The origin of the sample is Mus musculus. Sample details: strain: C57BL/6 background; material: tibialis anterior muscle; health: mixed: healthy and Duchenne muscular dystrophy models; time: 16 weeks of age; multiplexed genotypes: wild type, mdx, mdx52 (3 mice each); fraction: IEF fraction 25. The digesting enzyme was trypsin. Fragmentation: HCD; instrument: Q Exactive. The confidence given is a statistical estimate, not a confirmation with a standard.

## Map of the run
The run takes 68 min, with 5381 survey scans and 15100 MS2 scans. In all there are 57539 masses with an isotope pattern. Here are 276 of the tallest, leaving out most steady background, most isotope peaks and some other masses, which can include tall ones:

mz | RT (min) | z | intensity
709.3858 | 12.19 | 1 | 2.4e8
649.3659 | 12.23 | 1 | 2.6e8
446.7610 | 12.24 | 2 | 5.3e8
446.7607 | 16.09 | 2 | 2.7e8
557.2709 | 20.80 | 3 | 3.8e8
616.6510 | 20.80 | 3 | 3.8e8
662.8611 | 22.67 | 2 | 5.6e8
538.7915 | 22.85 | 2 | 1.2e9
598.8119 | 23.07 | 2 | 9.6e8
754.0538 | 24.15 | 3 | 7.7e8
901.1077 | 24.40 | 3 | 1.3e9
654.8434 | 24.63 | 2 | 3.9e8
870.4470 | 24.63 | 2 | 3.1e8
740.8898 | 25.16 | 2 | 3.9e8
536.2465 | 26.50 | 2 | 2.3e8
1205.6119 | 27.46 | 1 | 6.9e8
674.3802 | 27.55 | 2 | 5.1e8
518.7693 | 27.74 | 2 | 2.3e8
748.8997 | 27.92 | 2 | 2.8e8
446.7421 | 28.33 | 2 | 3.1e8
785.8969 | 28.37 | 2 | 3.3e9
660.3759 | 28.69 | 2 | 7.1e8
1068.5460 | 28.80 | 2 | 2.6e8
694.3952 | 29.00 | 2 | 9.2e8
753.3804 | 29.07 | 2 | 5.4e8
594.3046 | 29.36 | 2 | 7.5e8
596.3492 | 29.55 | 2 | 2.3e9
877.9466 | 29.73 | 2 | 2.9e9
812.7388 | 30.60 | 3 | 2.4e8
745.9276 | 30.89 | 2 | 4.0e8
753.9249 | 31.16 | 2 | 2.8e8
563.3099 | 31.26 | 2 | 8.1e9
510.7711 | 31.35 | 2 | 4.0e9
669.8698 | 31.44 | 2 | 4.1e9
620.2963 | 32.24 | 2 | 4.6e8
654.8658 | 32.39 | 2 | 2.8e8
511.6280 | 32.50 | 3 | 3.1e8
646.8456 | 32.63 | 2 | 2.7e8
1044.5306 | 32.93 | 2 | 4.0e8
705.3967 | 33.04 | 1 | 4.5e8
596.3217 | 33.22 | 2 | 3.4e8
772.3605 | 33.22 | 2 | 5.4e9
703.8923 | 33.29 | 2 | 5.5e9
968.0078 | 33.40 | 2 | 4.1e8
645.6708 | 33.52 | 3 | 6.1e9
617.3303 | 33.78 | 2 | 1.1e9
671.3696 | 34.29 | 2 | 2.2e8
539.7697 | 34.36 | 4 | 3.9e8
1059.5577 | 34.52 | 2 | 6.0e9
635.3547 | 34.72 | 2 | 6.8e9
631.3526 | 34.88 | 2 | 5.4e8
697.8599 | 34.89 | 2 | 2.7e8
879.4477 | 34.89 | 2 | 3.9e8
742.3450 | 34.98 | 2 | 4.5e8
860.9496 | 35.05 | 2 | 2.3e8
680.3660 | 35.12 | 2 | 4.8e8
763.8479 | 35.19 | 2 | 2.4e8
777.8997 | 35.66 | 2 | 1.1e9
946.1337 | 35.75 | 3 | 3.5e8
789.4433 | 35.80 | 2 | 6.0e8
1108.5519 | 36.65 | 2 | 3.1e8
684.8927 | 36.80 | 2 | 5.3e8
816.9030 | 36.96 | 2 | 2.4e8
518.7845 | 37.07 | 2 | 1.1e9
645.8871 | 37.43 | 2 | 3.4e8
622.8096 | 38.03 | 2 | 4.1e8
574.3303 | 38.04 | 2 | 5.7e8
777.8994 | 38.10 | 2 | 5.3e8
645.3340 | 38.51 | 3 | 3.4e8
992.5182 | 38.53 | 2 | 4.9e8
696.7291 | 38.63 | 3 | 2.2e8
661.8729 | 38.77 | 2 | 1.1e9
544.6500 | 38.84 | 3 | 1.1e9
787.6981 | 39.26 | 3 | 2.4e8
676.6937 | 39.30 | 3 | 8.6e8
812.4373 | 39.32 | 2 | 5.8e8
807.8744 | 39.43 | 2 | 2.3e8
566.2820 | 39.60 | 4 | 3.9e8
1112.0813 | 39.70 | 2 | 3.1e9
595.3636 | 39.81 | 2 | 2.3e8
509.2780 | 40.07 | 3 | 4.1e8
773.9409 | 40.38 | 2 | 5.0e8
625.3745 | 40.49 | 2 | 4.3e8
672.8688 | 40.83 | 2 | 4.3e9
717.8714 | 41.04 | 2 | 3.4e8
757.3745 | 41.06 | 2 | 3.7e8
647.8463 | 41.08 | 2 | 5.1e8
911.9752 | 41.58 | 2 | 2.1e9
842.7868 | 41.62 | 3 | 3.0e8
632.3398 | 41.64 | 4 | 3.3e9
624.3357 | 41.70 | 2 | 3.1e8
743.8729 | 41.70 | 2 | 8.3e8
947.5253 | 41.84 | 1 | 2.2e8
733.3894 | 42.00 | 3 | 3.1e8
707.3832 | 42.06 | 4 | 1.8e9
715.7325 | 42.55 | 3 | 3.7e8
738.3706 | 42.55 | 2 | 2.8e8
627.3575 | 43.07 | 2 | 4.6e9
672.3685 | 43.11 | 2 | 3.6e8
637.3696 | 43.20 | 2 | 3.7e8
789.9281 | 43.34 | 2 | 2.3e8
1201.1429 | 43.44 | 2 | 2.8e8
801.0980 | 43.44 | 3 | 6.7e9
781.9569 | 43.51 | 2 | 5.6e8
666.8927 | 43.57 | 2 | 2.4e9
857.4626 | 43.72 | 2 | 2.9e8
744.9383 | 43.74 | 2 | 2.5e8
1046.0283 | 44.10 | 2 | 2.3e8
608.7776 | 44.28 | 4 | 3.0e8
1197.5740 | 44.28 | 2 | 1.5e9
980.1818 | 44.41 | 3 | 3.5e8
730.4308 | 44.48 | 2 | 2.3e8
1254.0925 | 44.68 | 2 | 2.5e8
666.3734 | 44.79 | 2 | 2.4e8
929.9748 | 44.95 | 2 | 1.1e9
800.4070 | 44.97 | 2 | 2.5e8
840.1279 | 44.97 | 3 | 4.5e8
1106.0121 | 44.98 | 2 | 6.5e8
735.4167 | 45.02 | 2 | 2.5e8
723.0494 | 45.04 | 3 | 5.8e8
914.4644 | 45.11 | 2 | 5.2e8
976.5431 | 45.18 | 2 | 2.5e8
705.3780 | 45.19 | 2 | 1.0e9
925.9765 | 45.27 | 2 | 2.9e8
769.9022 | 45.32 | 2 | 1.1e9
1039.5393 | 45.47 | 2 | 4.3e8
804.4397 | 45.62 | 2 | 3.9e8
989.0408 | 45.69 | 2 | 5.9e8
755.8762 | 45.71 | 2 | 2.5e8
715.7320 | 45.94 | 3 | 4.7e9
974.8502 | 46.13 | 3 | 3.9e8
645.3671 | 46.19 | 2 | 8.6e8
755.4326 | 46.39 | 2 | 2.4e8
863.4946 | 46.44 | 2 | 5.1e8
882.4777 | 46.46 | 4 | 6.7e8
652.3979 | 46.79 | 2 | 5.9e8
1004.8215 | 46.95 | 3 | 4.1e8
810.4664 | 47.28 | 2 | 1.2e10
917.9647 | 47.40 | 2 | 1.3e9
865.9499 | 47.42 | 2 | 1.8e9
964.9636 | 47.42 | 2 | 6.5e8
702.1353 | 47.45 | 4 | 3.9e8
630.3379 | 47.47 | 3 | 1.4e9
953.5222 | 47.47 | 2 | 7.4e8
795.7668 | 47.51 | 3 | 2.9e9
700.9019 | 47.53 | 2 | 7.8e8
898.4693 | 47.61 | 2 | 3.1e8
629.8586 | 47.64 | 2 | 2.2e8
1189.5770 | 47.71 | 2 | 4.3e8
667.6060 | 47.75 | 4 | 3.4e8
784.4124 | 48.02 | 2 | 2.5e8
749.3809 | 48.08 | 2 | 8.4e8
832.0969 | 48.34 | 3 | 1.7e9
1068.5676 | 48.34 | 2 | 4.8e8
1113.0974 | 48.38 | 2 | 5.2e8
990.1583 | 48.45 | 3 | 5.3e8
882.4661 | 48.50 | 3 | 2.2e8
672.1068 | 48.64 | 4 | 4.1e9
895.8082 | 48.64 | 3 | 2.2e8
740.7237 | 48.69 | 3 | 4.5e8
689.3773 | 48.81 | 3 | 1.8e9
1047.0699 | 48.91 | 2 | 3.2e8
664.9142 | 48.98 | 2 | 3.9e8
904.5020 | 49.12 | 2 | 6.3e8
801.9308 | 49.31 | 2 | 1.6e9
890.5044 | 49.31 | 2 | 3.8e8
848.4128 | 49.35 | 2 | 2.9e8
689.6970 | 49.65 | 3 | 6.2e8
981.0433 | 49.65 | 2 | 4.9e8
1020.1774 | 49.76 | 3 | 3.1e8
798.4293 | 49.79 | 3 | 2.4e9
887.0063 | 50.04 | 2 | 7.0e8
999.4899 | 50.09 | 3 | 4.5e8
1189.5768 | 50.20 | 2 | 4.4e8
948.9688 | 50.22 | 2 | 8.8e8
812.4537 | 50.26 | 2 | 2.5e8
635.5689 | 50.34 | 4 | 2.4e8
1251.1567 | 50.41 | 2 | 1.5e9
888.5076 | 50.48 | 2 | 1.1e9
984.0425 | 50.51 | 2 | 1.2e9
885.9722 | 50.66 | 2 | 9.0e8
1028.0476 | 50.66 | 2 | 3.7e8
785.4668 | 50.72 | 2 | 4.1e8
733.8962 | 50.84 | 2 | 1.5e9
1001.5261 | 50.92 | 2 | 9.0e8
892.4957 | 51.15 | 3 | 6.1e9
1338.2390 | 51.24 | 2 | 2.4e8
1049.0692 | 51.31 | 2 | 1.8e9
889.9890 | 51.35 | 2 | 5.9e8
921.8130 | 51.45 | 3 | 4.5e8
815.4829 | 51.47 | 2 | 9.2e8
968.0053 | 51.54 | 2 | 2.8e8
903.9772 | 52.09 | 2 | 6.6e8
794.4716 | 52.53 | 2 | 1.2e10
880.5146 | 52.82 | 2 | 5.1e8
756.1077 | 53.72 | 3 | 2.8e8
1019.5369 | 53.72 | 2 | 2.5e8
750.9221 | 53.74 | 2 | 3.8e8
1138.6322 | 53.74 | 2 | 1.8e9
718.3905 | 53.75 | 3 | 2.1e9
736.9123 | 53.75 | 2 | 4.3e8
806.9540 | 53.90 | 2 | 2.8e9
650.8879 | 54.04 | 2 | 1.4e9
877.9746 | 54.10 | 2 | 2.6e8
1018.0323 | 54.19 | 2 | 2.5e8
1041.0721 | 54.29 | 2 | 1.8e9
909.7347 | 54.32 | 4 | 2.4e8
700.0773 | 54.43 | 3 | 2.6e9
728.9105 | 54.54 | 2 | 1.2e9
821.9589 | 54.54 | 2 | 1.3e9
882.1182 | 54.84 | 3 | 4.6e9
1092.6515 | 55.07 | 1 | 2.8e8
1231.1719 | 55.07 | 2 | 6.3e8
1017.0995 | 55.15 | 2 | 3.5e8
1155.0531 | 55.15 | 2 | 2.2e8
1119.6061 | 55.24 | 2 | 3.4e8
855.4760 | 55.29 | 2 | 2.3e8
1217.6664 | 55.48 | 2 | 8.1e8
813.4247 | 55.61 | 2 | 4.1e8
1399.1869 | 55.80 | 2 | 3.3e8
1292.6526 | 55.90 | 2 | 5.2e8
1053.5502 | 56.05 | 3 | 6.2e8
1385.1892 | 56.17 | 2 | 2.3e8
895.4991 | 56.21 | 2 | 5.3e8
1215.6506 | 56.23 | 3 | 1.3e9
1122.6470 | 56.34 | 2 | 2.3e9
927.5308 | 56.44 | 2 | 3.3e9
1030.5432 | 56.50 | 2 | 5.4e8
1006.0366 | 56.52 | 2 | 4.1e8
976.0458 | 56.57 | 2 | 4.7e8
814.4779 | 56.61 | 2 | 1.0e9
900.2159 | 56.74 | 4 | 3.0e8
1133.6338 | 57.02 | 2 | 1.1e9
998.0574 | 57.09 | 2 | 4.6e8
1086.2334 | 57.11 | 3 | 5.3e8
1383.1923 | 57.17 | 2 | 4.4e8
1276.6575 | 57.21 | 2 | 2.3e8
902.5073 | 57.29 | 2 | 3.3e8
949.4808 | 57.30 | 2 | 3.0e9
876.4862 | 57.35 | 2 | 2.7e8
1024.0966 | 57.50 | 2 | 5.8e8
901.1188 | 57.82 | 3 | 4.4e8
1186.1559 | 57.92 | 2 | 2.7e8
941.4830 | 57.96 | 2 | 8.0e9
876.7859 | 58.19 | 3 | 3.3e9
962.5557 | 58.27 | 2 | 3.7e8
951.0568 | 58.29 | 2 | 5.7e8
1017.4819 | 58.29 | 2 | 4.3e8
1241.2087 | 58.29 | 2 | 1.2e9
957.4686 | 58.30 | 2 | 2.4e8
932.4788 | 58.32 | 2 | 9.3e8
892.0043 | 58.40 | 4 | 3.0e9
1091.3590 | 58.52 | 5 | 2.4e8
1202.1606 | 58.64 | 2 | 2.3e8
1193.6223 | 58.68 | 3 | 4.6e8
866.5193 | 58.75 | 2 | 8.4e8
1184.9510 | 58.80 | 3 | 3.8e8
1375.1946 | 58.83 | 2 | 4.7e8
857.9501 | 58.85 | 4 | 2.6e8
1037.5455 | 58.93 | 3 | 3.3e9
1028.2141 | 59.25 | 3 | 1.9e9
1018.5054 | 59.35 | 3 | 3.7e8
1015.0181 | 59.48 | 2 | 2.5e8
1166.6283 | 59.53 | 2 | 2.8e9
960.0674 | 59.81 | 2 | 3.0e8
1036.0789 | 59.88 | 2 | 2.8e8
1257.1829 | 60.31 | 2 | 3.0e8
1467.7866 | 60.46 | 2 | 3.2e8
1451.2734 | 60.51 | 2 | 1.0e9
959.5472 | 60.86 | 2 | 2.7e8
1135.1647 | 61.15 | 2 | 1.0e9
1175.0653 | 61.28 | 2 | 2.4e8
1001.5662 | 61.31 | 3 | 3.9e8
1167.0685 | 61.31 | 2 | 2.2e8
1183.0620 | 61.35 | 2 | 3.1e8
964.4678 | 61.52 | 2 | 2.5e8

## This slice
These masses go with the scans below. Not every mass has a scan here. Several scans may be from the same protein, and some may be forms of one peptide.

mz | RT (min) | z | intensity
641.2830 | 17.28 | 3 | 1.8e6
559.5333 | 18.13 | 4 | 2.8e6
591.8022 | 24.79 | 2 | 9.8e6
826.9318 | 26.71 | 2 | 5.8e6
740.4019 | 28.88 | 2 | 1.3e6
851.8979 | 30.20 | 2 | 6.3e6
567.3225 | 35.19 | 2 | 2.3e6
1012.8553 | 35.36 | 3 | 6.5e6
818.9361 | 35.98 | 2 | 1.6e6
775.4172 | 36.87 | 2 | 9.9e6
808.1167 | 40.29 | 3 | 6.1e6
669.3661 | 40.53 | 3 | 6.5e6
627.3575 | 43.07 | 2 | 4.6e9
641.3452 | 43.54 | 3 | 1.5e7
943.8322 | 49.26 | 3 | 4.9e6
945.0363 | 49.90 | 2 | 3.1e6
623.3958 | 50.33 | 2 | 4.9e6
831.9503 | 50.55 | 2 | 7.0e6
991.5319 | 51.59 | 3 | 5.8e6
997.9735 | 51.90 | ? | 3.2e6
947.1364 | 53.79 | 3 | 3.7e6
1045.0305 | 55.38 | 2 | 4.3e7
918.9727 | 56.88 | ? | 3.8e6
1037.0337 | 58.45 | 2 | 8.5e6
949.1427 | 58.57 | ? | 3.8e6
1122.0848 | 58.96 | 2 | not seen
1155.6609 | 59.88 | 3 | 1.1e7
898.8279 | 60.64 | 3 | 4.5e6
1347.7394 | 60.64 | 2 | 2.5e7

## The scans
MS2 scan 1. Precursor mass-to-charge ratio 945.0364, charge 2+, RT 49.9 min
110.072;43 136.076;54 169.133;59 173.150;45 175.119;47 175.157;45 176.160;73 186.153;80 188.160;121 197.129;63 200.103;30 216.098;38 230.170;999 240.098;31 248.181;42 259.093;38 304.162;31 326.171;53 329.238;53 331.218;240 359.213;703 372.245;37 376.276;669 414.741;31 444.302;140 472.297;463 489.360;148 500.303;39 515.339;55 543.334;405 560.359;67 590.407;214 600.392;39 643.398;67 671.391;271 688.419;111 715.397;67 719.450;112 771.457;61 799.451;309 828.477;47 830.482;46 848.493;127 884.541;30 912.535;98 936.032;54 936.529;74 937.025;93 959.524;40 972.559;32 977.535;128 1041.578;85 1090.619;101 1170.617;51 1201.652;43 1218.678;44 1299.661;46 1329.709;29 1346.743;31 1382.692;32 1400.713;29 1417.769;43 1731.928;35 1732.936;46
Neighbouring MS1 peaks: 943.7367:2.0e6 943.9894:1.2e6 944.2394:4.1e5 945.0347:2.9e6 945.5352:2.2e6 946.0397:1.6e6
Putative peptide: [+229.1629]-ELAQQIEEETIK[+229.1629] - 0.99
Fragment matches:
230.17  tag ion
359.21  b1
376.28  y1
472.30  b2
543.33  b3
799.45  b5
671.39  b4
331.22  a1
590.41  y3
489.36  y2
444.30  a2
977.54  y6
848.49  y5
719.45  y4
1090.62  y7
912.54  b6
937.03  precursor-NH3²⁺+i
1041.58  b7
936.53  precursor-NH3²⁺
643.40  a4
771.46  a5
515.34  a3
936.03  precursor-H2O²⁺
1170.62  b8
830.48  y5-H2O
1299.66  b9
1218.68  y8
1417.77  y10
1201.65  y8-NH3
959.52  y6-H2O
259.09  int EE
1382.69  b10-H2O
1346.74  y9
884.54  a6
200.10  int AQ
1400.71  b10
1329.71  y9-NH3

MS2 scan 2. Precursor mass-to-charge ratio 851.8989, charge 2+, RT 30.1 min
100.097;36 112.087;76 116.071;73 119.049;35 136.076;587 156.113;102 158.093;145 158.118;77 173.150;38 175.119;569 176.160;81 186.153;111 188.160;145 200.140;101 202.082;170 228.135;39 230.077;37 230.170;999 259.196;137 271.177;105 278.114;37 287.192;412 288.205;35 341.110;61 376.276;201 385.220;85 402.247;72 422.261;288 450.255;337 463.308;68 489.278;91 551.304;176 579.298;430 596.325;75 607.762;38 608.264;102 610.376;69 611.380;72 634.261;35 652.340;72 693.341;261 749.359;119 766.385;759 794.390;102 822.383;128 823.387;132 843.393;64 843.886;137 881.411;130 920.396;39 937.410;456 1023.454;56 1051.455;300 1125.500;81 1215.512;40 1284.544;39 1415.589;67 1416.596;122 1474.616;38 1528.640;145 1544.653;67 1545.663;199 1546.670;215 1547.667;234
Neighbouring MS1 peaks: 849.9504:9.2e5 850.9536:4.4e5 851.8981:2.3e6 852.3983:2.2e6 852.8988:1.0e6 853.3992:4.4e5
Putative peptide: [+229.1629]-GYENEDNYSNIR - 0.99
Fragment matches:
230.17  tag ion
766.39  y6
136.08  imm Y
175.12  y1
937.41  b6
579.30  b3
287.19  b1
450.26  b2
1051.46  b7
422.26  a2
693.34  b4
551.30  a3
202.08  int SN
158.09  y1-NH3
259.20  a1
823.39  b5+i
881.41  y7
822.38  b5
1416.60  y11
749.36  y6-NH3
271.18  y2-NH3
794.39  a5
200.14  int NI-CO
489.28  y4
385.22  y3-NH3
112.09  imm R-NH3
652.34  y5
402.25  y3
1415.59  b10
1023.45  a7
228.14  int NI
278.11  int NY
230.08  int DN
288.21  y2

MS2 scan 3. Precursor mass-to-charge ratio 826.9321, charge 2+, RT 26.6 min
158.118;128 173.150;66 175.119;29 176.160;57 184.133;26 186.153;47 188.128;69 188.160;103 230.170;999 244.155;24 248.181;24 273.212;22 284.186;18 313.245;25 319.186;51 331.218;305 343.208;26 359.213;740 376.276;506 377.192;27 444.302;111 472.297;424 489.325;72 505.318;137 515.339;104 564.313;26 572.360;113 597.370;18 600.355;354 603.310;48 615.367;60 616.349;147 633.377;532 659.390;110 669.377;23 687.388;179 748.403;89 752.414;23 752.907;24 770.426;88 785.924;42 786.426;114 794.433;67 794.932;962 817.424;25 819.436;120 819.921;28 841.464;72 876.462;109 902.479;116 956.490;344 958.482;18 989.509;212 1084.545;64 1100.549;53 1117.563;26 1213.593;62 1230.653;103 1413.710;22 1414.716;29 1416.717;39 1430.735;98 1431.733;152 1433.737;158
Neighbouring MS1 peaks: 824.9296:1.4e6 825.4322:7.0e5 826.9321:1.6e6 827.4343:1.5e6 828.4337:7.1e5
Putative peptide: [+229.1629]-ELQSM[+15.9949]ADQEK[+229.1629] - 0.99
Fragment matches:
230.17  tag ion
794.93  precursor-CH4SO²⁺
359.21  b1
633.38  y3
376.28  y1
472.30  b2
600.36  b3
956.49  b7-CH4SO
331.22  a1
989.51  y7-CH4SO
687.39  b4
616.35  y3-NH3
505.32  y2
819.44  y5
902.48  y6-CH4SO
572.36  a3
444.30  a2
659.39  a4
1230.65  y9-CH4SO
748.40  y4
770.43  b5-CH4SO
841.46  b6-CH4SO
1084.55  b8-CH4SO
1213.59  b9-CH4SO
615.37  y3-H2O
1117.56  y8-CH4SO
669.38  b4-H2O

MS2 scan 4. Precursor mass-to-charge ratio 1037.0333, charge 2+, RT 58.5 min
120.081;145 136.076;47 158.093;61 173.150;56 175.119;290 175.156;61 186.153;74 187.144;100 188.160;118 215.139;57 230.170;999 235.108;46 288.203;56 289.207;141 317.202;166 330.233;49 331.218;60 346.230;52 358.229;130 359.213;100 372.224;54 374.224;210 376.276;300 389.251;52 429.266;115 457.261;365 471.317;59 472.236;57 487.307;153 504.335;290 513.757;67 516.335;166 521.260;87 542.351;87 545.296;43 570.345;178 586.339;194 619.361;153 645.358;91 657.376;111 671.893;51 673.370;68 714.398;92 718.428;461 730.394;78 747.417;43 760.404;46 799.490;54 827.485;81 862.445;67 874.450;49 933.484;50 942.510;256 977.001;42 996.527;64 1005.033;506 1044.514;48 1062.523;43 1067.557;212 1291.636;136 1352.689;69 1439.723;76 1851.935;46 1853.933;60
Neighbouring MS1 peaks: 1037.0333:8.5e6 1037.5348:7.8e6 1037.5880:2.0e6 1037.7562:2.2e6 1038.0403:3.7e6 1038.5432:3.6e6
Putative peptide: [+229.1629]-SGM[+15.9949]ISGLDFSDVMVTIR - 0.99
Fragment matches:
230.17  tag ion
1005.03  precursor-CH4SO²⁺
718.43  y6
457.26  b3-CH4SO
175.12  y1
942.51  b8-CH4SO
1067.56  y9
374.22  b2
570.35  b4-CH4SO
317.20  b1
619.36  y5
120.08  imm F
289.21  a1
1291.64  b11-CH4SO
657.38  b5-CH4SO
714.40  b6-CH4SO
521.26  b3
827.49  b7-CH4SO
1439.72  y13
1352.69  y12
158.09  y1-NH3
288.20  y2
372.22  y3-NH3
389.25  y3
346.23  a2

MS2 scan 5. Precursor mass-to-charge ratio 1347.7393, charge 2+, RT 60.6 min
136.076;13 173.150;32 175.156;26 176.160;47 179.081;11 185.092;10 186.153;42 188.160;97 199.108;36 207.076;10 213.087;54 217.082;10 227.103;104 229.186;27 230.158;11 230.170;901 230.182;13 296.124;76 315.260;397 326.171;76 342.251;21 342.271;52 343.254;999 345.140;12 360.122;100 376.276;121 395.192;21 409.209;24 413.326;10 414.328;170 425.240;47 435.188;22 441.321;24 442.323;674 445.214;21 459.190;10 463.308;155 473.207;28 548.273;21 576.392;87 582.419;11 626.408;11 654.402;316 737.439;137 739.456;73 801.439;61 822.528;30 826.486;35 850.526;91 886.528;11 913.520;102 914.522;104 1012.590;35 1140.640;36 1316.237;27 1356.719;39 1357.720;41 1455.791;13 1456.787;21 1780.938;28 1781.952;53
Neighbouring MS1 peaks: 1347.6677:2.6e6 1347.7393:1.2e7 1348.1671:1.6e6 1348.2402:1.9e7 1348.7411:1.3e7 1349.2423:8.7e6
Putative peptide: [+229.1629]-LVPDM[+15.9949]IPEVVSEQVSSYLSK[+229.1629] - 0.99
Fragment matches:
343.25  b1
230.17  tag ion
442.32  b2
315.26  a1
654.40  b4
414.33  a2
463.31  y2
737.44  b5-CH4SO
376.28  y1
227.10  int PE
914.52  b6
913.52  y6
360.12  int PDM[+15.9949]
850.53  b6-CH4SO
576.39  y3
326.17  int PEV
739.46  y4
801.44  b5
213.09  int PD
1781.95  b14
425.24  int PEVV
1357.72  y10+i
1356.72  y10
199.11  int PE-CO
1140.64  y8
1012.59  y7
826.49  y5
473.21  int PDM[+15.9949]I
1456.79  y11+i
136.08  imm Y
1455.79  y11
345.14  int SEQ
626.41  a4
886.53  a6
459.19  int VPDM[+15.9949]
217.08  int SE
185.09  int PD-CO

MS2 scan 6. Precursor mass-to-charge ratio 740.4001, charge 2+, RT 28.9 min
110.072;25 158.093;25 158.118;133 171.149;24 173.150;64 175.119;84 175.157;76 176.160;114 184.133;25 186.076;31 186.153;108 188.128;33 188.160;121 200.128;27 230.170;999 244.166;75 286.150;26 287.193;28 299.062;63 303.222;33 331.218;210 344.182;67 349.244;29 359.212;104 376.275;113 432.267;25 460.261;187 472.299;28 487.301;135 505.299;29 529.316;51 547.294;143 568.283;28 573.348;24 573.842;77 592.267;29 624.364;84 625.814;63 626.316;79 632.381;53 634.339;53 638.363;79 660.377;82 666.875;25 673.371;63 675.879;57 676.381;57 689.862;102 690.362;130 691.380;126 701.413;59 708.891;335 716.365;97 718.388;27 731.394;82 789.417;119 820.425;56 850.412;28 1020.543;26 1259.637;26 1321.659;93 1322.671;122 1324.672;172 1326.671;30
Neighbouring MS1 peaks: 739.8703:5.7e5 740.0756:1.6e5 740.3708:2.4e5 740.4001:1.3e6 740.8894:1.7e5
Putative peptide: [+229.1629]-TESIEK[+229.1629]EGE - 0.99
Fragment matches:
230.17  tag ion
331.22  b1
460.26  b2
547.29  b3
691.38  y4
789.42  b5
660.38  b4
731.39  precursor-H2O²⁺
638.36  b7²⁺
573.84  b6²⁺
673.37  y4-H2O
820.43  y5
632.38  a4
303.22  a1
1020.54  y7
666.88  b8²⁺
432.27  a2

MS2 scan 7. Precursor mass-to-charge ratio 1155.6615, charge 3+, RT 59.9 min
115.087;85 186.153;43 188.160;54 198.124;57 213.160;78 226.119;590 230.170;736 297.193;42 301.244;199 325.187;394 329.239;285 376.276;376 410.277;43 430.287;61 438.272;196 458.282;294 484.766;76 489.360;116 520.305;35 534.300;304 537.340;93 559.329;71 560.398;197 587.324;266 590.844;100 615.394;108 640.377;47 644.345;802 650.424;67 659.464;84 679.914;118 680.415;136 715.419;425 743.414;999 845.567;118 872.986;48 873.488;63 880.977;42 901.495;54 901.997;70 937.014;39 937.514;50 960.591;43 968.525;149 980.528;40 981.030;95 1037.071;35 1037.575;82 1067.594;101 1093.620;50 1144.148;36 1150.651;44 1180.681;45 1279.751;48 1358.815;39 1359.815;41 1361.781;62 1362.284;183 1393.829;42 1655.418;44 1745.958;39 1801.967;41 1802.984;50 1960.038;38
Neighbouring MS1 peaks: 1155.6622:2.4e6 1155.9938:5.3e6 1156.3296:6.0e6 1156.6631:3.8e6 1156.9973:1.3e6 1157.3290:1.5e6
Putative peptide: [+229.1629]-VEEGVPQVLVLISAGPSSDEIRDSVVALK[+229.1629] - 0.99
Fragment matches:
743.41  b5
644.35  b4
230.17  tag ion
226.12  int PQ
715.42  a5
325.19  int VPQ
376.28  y1
458.28  b2
329.24  b1
587.32  b3
301.24  a1
560.40  y3
438.27  int PQVL
1362.28  y24²⁺+i
968.53  b7
680.42  y10²⁺+i
679.91  y10²⁺
845.57  y6
489.36  y2
615.39  y9²⁺
1067.59  b8
537.34  int PQVLV
659.46  y4
1037.58  y18²⁺+i
213.16  int VL
559.33  a3
902.00  y15²⁺+i
650.42  int PQVLVL
873.49  y14²⁺+i
1361.78  y24²⁺
430.29  a2
198.12  int PQ-CO
901.50  y15²⁺
1093.62  y19²⁺
937.51  y16²⁺+i
1279.75  b10
872.99  y14²⁺
1180.68  b9
960.59  y7
1359.82  y10+i
980.53  y17²⁺
937.01  y16²⁺
1358.82  y10
1960.04  y17
1037.07  y18²⁺

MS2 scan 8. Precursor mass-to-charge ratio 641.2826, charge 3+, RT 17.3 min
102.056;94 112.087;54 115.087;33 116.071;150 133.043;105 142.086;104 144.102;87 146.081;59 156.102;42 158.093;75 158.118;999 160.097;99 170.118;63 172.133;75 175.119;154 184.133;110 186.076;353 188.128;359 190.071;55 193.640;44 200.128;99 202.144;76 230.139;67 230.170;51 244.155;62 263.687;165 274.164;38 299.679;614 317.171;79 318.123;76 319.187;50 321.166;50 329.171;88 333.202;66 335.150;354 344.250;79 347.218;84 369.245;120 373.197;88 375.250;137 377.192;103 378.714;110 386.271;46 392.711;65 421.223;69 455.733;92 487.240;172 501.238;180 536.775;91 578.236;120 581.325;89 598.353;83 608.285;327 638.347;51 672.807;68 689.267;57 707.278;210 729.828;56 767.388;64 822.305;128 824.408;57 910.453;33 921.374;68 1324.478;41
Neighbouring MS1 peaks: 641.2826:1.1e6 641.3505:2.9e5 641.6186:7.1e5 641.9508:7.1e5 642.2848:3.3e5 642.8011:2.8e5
Putative peptide: [+229.1629]-RPDGEGC[+57.0215]VDENEC[+57.0215]R - 0.99
Fragment matches:
299.68  b3²⁺
335.15  y2
608.29  b9²⁺
707.28  y5
501.24  b7²⁺
175.12  y1
822.31  y6
578.24  y4
133.04  imm C(cam)
102.06  imm E
581.33  b3-NH3
598.35  b3
318.12  y2-NH3
158.09  y1-NH3
421.22  b6²⁺
672.81  b10²⁺
921.37  y7
392.71  b5²⁺
767.39  b5-NH3
689.27  y5-H2O
824.41  b6-NH3
729.83  b11²⁺
112.09  imm R-NH3
638.35  b4-NH3
230.17  tag ion
319.19  b4-H2O²⁺
386.27  b1
193.64  b1²⁺

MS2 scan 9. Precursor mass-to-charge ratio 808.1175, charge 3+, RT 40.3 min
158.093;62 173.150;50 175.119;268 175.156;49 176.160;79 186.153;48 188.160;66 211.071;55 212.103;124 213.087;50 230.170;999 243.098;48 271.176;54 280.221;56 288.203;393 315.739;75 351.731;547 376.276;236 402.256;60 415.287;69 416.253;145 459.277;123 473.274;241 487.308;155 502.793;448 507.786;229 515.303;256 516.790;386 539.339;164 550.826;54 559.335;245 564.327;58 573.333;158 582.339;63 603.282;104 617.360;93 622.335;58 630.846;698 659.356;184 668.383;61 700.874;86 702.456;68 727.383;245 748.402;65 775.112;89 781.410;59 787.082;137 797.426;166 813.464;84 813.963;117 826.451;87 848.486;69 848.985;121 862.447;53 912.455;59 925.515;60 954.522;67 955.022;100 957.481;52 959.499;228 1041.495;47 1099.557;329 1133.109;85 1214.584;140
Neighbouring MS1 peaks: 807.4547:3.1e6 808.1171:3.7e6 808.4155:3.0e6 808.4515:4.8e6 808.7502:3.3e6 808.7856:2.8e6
Putative peptide: [+229.1629]-GK[+100.0160]PDVVVK[+229.1629]EDEEYK[+229.1629] - 0.80
Fragment matches:
230.17  tag ion
515.30  b2
727.38  b4
376.28  y1
797.43  y4
539.34  y2
487.31  a2
848.99  y10²⁺+i
813.96  b10²⁺+i
955.02  y12²⁺+i
826.45  b5
813.46  b10²⁺
848.49  y10²⁺
954.52  y12²⁺
668.38  y3
925.52  b6
912.46  y5
1041.50  y6

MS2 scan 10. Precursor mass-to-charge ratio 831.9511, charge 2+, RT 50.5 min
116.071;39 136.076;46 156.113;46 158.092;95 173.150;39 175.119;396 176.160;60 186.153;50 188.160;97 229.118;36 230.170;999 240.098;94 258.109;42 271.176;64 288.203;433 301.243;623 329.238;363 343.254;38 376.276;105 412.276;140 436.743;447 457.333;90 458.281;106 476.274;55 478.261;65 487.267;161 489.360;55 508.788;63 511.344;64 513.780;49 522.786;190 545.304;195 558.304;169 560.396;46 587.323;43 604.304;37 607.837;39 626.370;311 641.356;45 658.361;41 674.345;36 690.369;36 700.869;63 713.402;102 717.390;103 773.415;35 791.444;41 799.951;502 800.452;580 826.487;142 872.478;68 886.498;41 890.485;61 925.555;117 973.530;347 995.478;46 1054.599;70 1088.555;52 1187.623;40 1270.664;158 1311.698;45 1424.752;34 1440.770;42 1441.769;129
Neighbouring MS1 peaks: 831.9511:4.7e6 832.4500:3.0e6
Putative peptide: [+229.1629]-VM[+15.9949]VDSLVEQEIR - 0.99
Fragment matches:
230.17  tag ion
301.24  a1
800.45  precursor-CH4SO²⁺+i
799.95  precursor-CH4SO²⁺
288.20  y2
175.12  y1
329.24  b1
973.53  y8
626.37  b4-CH4SO
545.30  y4
487.27  y8²⁺
1270.66  y11-CH4SO
826.49  b6-CH4SO
412.28  b2-CH4SO
925.56  b7-CH4SO
713.40  b5-CH4SO
158.09  y1-NH3
1054.60  b8-CH4SO
872.48  b6-H2O
478.26  y8-H2O²⁺
511.34  b3-CH4SO
271.18  y2-NH3
890.49  b6
476.27  b2
1088.56  y9
1311.70  b10-CH4SO
886.50  y7
1187.62  y10
674.35  y5
690.37  b4
773.42  y6

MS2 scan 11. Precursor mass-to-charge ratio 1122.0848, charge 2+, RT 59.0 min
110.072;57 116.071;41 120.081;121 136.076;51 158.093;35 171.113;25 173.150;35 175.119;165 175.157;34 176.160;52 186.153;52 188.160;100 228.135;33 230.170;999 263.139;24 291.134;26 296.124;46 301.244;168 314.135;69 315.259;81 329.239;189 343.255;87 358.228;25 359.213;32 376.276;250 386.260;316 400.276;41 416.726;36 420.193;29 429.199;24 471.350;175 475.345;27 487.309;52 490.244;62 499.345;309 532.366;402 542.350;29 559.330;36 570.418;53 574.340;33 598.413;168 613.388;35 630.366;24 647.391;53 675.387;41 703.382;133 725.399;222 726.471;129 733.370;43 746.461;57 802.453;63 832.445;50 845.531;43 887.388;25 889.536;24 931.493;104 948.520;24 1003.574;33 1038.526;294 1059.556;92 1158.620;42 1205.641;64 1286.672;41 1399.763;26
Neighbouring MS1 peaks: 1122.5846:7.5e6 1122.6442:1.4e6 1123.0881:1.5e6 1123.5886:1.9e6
Putative peptide: [+229.1629]-VGLVQYNSDPTDE[+14.0157]FFLR - 0.85
Fragment matches:
230.17  tag ion
386.26  b2
499.35  b3
1038.53  y8
725.40  y5
329.24  b1
471.35  a3
598.41  b4
301.24  a1
175.12  y1
726.47  b5
120.08  imm F
314.14  int DPT
1205.64  b9
570.42  a4
136.08  imm Y
296.12  int DPT-H2O
158.09  y1-NH3
1003.57  b7
889.54  b6

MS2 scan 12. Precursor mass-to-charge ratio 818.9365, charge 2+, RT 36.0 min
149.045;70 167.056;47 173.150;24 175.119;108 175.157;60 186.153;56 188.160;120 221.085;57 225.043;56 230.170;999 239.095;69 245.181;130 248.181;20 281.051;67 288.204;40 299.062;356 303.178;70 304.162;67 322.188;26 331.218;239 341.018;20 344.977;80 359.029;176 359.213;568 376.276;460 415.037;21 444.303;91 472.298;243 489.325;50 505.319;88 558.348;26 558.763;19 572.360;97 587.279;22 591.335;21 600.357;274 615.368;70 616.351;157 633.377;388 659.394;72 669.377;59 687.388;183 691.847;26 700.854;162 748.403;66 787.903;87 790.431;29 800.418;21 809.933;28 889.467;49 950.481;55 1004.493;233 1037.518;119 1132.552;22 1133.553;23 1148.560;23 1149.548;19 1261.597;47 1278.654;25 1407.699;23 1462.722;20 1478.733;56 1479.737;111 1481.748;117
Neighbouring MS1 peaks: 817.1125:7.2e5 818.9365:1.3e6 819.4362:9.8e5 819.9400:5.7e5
Against scan 3, this peptide measures about 15.99 Da lighter. The peaks in common include that scan's b1, b2, b3, b4, y1, y2, y3 and y4.
Putative peptide: [+229.1629]-ELQSMADQEK[+229.1629] - 0.99
Fragment matches:
230.17  tag ion
359.21  b1
376.28  y1
633.38  y3
600.36  b3
472.30  b2
331.22  a1
1004.49  b7
687.39  b4
616.35  y3-NH3
1037.52  y7
572.36  a3
444.30  a2
505.32  y2
659.39  a4
615.37  y3-H2O
748.40  y4
669.38  b4-H2O
950.48  y6
889.47  b6
1261.60  b9
809.93  precursor-H2O²⁺
1278.65  y9
1133.55  b8+i
1132.55  b8
800.42  b5-H2O

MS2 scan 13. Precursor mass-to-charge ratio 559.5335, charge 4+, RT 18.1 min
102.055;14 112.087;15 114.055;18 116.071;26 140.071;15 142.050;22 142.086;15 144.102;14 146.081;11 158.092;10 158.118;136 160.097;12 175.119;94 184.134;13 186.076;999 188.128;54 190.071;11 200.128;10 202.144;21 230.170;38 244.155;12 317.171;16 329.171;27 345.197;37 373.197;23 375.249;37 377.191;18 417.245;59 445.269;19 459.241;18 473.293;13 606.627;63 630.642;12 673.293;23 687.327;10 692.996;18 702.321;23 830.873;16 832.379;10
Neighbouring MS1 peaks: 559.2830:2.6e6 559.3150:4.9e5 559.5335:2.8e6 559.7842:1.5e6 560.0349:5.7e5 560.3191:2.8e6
Putative peptide: [+229.1629]-DNQDREENDK[+229.1629]DLER isolated at M+1 - 0.80
Fragment matches:
175.12  y1
606.63  b11³⁺
417.25  y3
230.17  tag ion
345.20  b1
702.32  b4
673.29  b9²⁺
445.27  y5²⁺
459.24  b2
112.09  imm R-NH3
102.06  imm E
630.64  y13³⁺
158.09  y1-NH3

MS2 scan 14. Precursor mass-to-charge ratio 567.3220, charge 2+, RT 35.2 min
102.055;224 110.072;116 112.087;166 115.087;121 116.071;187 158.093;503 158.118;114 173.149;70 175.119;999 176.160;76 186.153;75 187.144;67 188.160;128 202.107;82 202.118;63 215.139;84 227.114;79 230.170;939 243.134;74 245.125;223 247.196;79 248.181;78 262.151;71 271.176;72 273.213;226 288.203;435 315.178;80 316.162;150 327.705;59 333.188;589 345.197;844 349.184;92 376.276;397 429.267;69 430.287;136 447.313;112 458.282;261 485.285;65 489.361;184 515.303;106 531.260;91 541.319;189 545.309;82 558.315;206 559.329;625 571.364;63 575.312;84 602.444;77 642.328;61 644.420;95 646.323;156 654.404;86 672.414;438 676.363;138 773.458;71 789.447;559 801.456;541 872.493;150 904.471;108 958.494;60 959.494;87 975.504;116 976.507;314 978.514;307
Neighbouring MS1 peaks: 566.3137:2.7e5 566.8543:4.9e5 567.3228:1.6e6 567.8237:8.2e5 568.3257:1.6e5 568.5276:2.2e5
Putative peptide: [+229.1629]-DITLEASR - 0.99
Fragment matches:
175.12  y1
230.17  tag ion
345.20  b1
559.33  b3
333.19  y3
789.45  y7
801.46  b5
158.09  y1-NH3
672.41  b4
458.28  b2
102.06  imm E
245.13  y2-NH3
558.32  precursor-H2O²⁺
541.32  b3-H2O
112.09  imm R-NH3
316.16  y3-NH3
872.49  b6
676.36  y6
430.29  a2
644.42  a4
654.40  b4-H2O
215.14  int IT
575.31  y5
315.18  y3-H2O
243.13  int LE
262.15  y2
773.46  a5
187.14  int IT-CO

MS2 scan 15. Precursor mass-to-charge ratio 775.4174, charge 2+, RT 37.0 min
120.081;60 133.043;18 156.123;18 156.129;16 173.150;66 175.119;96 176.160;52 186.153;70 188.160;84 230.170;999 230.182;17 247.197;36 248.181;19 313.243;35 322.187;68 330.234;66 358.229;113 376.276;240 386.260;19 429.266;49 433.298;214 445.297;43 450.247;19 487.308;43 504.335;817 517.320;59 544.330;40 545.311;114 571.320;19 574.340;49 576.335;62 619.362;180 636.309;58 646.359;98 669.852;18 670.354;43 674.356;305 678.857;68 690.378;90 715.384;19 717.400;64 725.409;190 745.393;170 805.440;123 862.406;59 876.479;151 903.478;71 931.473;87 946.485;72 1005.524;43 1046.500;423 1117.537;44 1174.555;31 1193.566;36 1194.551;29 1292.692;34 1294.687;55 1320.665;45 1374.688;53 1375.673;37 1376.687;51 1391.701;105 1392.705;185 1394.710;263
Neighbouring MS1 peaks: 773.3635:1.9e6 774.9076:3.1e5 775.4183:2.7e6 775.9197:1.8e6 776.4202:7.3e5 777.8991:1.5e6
Putative peptide: [+229.1629]-SK[+100.0160]EAWDAGK[+229.1629] - 0.90
Fragment matches:
230.17  tag ion
504.34  y3
1046.50  b6
674.36  b3
376.28  y1
433.30  y2
619.36  y4
745.39  b4
876.48  y6
805.44  y5
545.31  b2
646.36  a3
931.47  b5
903.48  a5
717.40  a4
517.32  a2
1117.54  b7
1005.52  y7
487.31  y3-NH3
1174.56  b8

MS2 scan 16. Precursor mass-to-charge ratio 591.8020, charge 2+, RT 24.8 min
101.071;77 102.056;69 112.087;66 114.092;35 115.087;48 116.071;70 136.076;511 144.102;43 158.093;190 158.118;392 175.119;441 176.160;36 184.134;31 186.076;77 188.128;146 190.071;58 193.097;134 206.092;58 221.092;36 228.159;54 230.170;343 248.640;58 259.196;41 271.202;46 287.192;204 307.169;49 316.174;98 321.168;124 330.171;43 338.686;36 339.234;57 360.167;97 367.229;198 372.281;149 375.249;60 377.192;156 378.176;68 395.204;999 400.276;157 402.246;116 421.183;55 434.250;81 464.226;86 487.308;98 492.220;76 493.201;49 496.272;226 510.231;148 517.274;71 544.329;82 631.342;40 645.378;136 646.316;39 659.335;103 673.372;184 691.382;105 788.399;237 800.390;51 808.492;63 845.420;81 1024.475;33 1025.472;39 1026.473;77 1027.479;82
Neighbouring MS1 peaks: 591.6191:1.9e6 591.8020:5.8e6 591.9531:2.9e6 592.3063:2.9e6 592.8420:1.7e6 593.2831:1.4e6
Putative peptide: [+229.1629]-GISGEDGYR - 0.99
Fragment matches:
395.20  y3
136.08  imm Y
175.12  y1
230.17  tag ion
788.40  b6
287.19  b1
158.09  y1-NH3
673.37  b5
400.28  b2
377.19  y3-H2O
372.28  a2
510.23  y4
645.38  a5
193.10  int GY-CO
487.31  b3
544.33  b4
845.42  b7
492.22  y4-H2O
102.06  imm E
378.18  y3-NH3
112.09  imm R-NH3
493.20  y4-NH3
259.20  a1
221.09  int GY

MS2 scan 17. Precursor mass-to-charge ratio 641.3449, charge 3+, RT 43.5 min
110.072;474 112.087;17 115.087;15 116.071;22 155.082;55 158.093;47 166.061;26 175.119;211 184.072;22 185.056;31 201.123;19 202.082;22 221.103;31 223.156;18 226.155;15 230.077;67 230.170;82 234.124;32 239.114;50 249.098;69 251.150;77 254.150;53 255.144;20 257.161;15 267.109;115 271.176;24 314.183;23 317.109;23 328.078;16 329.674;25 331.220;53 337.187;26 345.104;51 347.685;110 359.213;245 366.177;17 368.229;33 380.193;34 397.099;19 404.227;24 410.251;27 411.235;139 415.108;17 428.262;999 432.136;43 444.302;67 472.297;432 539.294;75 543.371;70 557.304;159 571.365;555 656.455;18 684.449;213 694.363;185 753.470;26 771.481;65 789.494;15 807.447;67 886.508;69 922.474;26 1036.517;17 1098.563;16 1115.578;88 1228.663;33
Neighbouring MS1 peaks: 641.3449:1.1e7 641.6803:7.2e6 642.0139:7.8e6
Putative peptide: [+229.1629]-ELVLSN[+0.9840]NDLHEPGVR - 0.99
Fragment matches:
428.26  y4
571.37  b3
110.07  imm H
472.30  b2
359.21  b1
684.45  b4
175.12  y1
694.36  y6
557.30  y5
411.24  y4-NH3
267.11  int HE
347.69  y6²⁺
1115.58  b8
230.17  tag ion
251.15  int LH
539.29  y5-H2O
543.37  a3
886.51  b6
249.10  int HE-H2O
444.30  a2
230.08  int N[+0.9840]N
807.45  y7
771.48  b5
155.08  int PG
254.15  int PGV
331.22  a1
345.10  int N[+0.9840]ND
239.11  int HE-CO
158.09  y1-NH3
432.14  int SN[+0.9840]ND
380.19  int LHE
1228.66  b9
410.25  y4-H2O
753.47  b5-H2O
922.47  y8
404.23  y7²⁺
317.11  int SN[+0.9840]N
314.18  y3-NH3
202.08  int N[+0.9840]N-CO
201.12  int LS
656.46  a4
223.16  int LH-CO
366.18  int DLH
1036.52  y9
112.09  imm R-NH3
257.16  y2-NH3

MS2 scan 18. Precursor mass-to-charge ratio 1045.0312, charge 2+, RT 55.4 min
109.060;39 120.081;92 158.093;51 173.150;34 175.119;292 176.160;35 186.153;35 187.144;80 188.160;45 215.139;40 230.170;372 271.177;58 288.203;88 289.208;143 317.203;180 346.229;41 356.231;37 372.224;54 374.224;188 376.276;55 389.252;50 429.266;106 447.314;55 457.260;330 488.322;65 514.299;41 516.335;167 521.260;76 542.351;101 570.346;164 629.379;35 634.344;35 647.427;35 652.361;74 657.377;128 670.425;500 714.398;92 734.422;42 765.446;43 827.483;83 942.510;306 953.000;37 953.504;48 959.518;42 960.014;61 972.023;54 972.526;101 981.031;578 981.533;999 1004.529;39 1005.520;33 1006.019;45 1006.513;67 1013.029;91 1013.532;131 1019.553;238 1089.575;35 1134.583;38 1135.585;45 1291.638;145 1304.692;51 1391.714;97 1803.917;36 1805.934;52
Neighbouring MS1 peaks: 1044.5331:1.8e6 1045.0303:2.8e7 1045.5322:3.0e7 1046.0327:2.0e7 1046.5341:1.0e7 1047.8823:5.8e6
Compared with scan 4, the neutral mass is about 16.00 Da heavier. The peaks in common include that scan's b1, b2, b3, y1, y2 and y3. Moved by the same mass: scan 4's y6 to 734.42.
Putative peptide: [+229.1629]-SGM[+15.9949]ISGLDFSDVM[+15.9949]VTIR - 0.99
Fragment matches:
670.43  y6-CH4SO
230.17  tag ion
457.26  b3-CH4SO
942.51  b8-CH4SO
175.12  y1
1019.55  y9-CH4SO
374.22  b2
317.20  b1
570.35  b4-CH4SO
1291.64  b11-CH4SO
289.21  a1
1013.53  precursor-CH4SO²⁺+i
657.38  b5-CH4SO
1391.71  y13-CH4SO
120.08  imm F
714.40  b6-CH4SO
1013.03  precursor-CH4SO²⁺
288.20  y2
827.48  b7-CH4SO
521.26  b3
1006.51  b8
488.32  y4
271.18  y2-NH3
372.22  y3-NH3
158.09  y1-NH3
1304.69  y12-CH4SO
389.25  y3
1135.59  y10-CH4SO+i
734.42  y6
346.23  a2
1134.58  y10-CH4SO
634.34  b4
1089.58  b9-CH4SO

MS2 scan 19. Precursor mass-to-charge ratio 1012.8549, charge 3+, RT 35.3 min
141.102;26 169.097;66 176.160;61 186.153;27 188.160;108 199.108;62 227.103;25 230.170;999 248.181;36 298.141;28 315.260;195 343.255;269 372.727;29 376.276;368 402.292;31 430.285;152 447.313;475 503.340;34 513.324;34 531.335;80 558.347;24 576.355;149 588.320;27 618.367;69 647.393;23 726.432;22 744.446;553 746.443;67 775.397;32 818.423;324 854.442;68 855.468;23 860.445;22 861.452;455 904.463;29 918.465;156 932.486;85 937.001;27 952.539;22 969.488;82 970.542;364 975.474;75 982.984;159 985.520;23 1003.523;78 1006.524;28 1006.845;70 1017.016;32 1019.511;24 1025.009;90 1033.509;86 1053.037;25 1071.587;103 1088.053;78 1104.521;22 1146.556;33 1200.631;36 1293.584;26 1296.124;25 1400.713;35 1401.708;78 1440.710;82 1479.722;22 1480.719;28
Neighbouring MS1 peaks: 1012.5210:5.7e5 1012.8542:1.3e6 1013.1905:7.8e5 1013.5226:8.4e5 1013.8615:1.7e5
Putative peptide: [+229.1629]-LSTSQDAAC[+57.0215]K[+229.1629]DAEETPEPAEAK[+229.1629] isolated at M+1 - 0.99
Fragment matches:
230.17  tag ion
744.45  y5
447.31  y2
861.45  b6
376.28  y1
970.54  y7
818.42  b11²⁺
343.26  b1
315.26  a1
982.98  b14²⁺
918.47  b13²⁺
430.29  b2
576.36  y3
1071.59  y8
1033.51  b15²⁺
932.49  b7
531.34  b3
1088.05  y16²⁺
1401.71  y11+i
1003.52  b8
1006.85  precursor-NH3³⁺
618.37  b4
169.10  int PA
199.11  int TP
1200.63  y9
1400.71  y11
513.32  b3-H2O
503.34  a3
1146.56  b17²⁺
1017.02  y14²⁺
402.29  a2
372.73  y5²⁺
1006.52  precursor-H2O³⁺
298.14  int EPA
937.00  y13²⁺
141.10  int PA-CO
227.10  int PE
558.35  y3-H2O
985.52  b8-H2O
647.39  y4
726.43  y5-H2O
952.54  y7-H2O

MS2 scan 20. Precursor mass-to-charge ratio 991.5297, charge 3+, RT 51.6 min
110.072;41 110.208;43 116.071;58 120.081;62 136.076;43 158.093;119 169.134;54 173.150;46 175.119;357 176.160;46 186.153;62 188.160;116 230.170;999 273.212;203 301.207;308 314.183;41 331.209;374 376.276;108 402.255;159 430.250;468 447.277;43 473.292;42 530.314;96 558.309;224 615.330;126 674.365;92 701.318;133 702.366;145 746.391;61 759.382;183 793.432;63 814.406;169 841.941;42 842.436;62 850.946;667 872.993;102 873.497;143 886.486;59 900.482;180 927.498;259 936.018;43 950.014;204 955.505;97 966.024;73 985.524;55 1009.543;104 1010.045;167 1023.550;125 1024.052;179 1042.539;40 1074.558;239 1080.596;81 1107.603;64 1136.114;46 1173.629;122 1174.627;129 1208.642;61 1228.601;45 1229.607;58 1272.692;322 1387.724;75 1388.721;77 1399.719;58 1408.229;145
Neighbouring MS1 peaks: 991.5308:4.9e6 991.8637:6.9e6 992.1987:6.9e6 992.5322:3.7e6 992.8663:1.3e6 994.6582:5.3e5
Putative peptide: [+229.1629]-AEQGSGPVSGEK[+229.1629]DVVFLID[-18.0106]GSEGVR - 0.65 or [+229.1629]-AEQGSGPVSGEK[+229.1629]DVVFLIDGS[-18.0106]EGVR - 0.20 or [+229.1629]-AEQGSGPVSGEK[+229.1629]DVVFLIDGSE[-18.0106]GVR - 0.05
Fragment matches (top candidate):
230.17  tag ion
850.95  b13²⁺
430.25  b2
331.21  y3
175.12  y1
1272.69  y12
301.21  b1
927.50  y9
1074.56  y10
558.31  b3
950.01  b15²⁺
273.21  a1
759.38  b6
900.48  b14²⁺
1024.05  b16²⁺+i
814.41  y8
1010.05  y17²⁺+i
402.26  a2
702.37  b5
873.50  y14²⁺+i
701.32  y7
1174.63  y11+i
615.33  b4
1023.55  b16²⁺
1173.63  y11
158.09  y1-NH3
1009.54  y17²⁺
872.99  y14²⁺
955.51  b8
530.31  a3
674.37  a5
1388.72  y13+i
1387.72  y13
966.02  y16²⁺
1107.60  y19²⁺
793.43  b12²⁺
842.44  b13-NH3²⁺
120.08  imm F
1229.61  b11+i
985.52  precursor-H2O³⁺
1136.11  y20²⁺
1228.60  b11
473.29  int K[+229.1629]D
841.94  b13-H2O²⁺
314.18  y3-NH3
1042.54  b9

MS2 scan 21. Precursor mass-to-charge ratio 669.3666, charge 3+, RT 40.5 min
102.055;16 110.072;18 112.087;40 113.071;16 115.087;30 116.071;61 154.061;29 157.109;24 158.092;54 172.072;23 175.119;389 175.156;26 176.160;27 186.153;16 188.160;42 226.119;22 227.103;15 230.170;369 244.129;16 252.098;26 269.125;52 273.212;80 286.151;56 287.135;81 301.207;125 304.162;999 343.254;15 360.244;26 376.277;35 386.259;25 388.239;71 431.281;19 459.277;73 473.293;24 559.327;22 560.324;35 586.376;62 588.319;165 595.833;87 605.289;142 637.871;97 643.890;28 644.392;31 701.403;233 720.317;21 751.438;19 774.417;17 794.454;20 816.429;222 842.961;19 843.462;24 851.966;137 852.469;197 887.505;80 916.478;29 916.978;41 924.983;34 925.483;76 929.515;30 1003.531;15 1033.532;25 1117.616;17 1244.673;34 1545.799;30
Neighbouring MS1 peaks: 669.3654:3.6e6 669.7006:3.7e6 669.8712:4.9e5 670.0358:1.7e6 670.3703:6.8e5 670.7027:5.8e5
Putative peptide: [+229.1629]-ASAELDIK[+229.1629]DVSDER - 0.99
Fragment matches:
304.16  y2
175.12  y1
230.17  tag ion
701.40  b5
816.43  b6
852.47  b12²⁺+i
588.32  b4
605.29  y5
851.97  b12²⁺
301.21  b1
595.83  y8²⁺
287.14  y2-NH3
273.21  a1
459.28  b3
388.24  b2
586.38  int DIK[+229.1629]
286.15  y2-H2O
158.09  y1-NH3
112.09  imm R-NH3
560.32  a4
644.39  b8²⁺+i
929.52  b7
643.89  b8²⁺
360.24  a2
157.11  y1-H2O
843.46  b12-H2O²⁺+i
473.29  int K[+229.1629]D
720.32  y6
794.45  b11²⁺
431.28  a3
842.96  b12-H2O²⁺
774.42  y11²⁺
102.06  imm E

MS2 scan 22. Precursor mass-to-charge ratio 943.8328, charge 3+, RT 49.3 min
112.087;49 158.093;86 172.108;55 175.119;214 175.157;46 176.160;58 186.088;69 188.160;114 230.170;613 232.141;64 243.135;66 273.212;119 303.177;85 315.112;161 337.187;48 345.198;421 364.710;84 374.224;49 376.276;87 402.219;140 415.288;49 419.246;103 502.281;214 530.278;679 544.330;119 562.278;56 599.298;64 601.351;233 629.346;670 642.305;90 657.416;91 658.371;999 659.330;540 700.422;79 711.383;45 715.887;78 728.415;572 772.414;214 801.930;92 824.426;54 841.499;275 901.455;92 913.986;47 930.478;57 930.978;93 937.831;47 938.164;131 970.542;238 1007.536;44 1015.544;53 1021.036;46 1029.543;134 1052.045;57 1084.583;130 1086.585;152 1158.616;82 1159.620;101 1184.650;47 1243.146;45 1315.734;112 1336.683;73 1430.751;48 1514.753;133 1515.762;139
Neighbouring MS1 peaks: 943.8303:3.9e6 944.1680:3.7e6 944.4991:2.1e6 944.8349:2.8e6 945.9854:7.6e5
Putative peptide: [+229.1629]-DGQVVLENVSEDGK[+229.1629]ELPGC[+57.0215]LGR - 0.99
Fragment matches:
658.37  y10²⁺
530.28  b3
629.35  b4
230.17  tag ion
728.42  b5
659.33  y6
345.20  b1
841.50  b6
970.54  b7
601.35  a4
502.28  a3
175.12  y1
772.41  y7
315.11  int PGC[+57.0215]
402.22  b2
1515.76  b12+i
1029.54  b15²⁺
1514.75  b12
938.16  precursor-NH3³⁺
1084.58  b8
544.33  int GK[+229.1629]E
1315.73  y10
930.98  y15²⁺+i
901.46  y8
657.42  int GK[+229.1629]EL
642.31  y6-NH3
158.09  y1-NH3
700.42  a5
715.89  y11²⁺
186.09  int GQ
243.14  int LE
232.14  y2
930.48  y15²⁺
562.28  y5
112.09  imm R-NH3
415.29  int GK[+229.1629]
374.22  a2
1430.75  y11
937.83  precursor-H2O³⁺
1021.04  b15-NH3²⁺
1243.15  b19²⁺
711.38  b5-NH3

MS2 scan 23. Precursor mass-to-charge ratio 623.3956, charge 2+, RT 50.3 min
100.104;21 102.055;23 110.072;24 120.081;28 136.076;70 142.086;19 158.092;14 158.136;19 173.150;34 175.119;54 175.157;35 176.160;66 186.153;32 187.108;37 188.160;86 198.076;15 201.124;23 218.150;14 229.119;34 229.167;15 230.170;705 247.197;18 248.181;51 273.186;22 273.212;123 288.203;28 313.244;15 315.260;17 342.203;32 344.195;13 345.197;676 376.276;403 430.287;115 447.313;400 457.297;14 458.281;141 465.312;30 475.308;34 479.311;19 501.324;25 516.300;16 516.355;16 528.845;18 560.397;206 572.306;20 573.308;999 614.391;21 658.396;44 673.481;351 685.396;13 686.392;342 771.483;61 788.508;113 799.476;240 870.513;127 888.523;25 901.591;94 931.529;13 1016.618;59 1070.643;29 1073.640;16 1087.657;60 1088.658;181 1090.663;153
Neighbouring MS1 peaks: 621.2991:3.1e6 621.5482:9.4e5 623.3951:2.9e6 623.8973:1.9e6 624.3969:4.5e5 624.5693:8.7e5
Putative peptide: [+229.1629]-DIDLLAK[+229.1629] - 0.99
Fragment matches:
573.31  b3
230.17  tag ion
345.20  b1
376.28  y1
447.31  y2
673.48  y4
686.39  b4
799.48  b5
560.40  y3
458.28  b2
870.51  b6
430.29  a2
788.51  y5
901.59  y6
771.48  y5-NH3
658.40  a4
229.12  int ID
342.20  int IDL
201.12  int ID-CO
614.39  precursor-H2O²⁺

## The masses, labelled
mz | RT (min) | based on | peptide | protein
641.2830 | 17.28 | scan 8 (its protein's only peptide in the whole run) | [+229.1629]-RPDGEGC[+57.0215]VDENEC[+57.0215]R | Fbn2 (rests on one peptide)
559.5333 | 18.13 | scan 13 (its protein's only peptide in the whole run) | [+229.1629]-DNQDREENDK[+229.1629]DLER isolated at M+1 (uncertain) | Eif3a, if the peptide is right (rests on one peptide)
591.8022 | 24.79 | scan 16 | [+229.1629]-GISGEDGYR | Col6a3
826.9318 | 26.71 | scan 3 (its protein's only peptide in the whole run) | [+229.1629]-ELQSM[+15.9949]ADQEK[+229.1629] | Pycr2 (rests on one peptide)
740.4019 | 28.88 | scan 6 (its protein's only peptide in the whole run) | [+229.1629]-TESIEK[+229.1629]EGE | Hmgn3 (rests on one peptide)
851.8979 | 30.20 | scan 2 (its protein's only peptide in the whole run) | [+229.1629]-GYENEDNYSNIR | Mtmr6 (rests on one peptide)
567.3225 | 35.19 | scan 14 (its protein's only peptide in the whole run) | [+229.1629]-DITLEASR | Ppp2r2a (rests on one peptide)
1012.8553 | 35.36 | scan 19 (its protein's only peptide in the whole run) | [+229.1629]-LSTSQDAAC[+57.0215]K[+229.1629]DAEETPEPAEAK[+229.1629] isolated at M+1 | Ppp6r3 (rests on one peptide)
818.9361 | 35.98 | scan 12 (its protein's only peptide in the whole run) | [+229.1629]-ELQSMADQEK[+229.1629] | Pycr2 (rests on one peptide)
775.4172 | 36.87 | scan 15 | [+229.1629]-SK[+100.0160]EAWDAGK[+229.1629] | Acat1
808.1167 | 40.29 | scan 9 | [+229.1629]-GK[+100.0160]PDVVVK[+229.1629]EDEEYK[+229.1629] (uncertain) | Acat1, if the peptide is right
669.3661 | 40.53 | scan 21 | [+229.1629]-ASAELDIK[+229.1629]DVSDER | Map1b
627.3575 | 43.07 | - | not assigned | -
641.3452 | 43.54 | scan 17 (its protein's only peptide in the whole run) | [+229.1629]-ELVLSN[+0.9840]NDLHEPGVR | Rnh1 (rests on one peptide)
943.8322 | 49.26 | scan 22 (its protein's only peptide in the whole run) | [+229.1629]-DGQVVLENVSEDGK[+229.1629]ELPGC[+57.0215]LGR | Renbp (rests on one peptide)
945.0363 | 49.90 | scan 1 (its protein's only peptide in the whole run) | [+229.1629]-ELAQQIEEETIK[+229.1629] | Ddx23 (rests on one peptide)
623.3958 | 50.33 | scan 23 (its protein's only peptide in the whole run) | [+229.1629]-DIDLLAK[+229.1629] | Pbrm1 (rests on one peptide)
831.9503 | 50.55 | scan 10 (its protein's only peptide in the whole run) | [+229.1629]-VM[+15.9949]VDSLVEQEIR | Nup107 (rests on one peptide)
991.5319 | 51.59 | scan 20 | [+229.1629]-AEQGSGPVSGEK[+229.1629]DVVFLID[-18.0106]GSEGVR (site uncertain) | Col6a3
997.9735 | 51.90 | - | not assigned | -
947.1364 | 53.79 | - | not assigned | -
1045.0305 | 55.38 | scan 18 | [+229.1629]-SGM[+15.9949]ISGLDFSDVM[+15.9949]VTIR | Slc25a12
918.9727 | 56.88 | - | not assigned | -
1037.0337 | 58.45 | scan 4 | [+229.1629]-SGM[+15.9949]ISGLDFSDVMVTIR | Slc25a12
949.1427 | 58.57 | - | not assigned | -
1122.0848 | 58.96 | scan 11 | [+229.1629]-VGLVQYNSDPTDE[+14.0157]FFLR | Col6a3
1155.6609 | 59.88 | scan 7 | [+229.1629]-VEEGVPQVLVLISAGPSSDEIRDSVVALK[+229.1629] | Col6a3
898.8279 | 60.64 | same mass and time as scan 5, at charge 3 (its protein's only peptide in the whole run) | [+229.1629]-LVPDM[+15.9949]IPEVVSEQVSSYLSK[+229.1629] | Cndp2 (rests on one peptide)
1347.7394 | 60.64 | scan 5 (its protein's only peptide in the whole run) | [+229.1629]-LVPDM[+15.9949]IPEVVSEQVSSYLSK[+229.1629] | Cndp2 (rests on one peptide)

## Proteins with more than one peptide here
- Scans 7, 11, 16 and 20: 4 peptides of Collagen alpha-3(VI) chain (Col6a3, E9PWQ3). These scans cover residues 341-369, 1014-1038, 1675-1691 and 2050-2058 of its 3284 residues.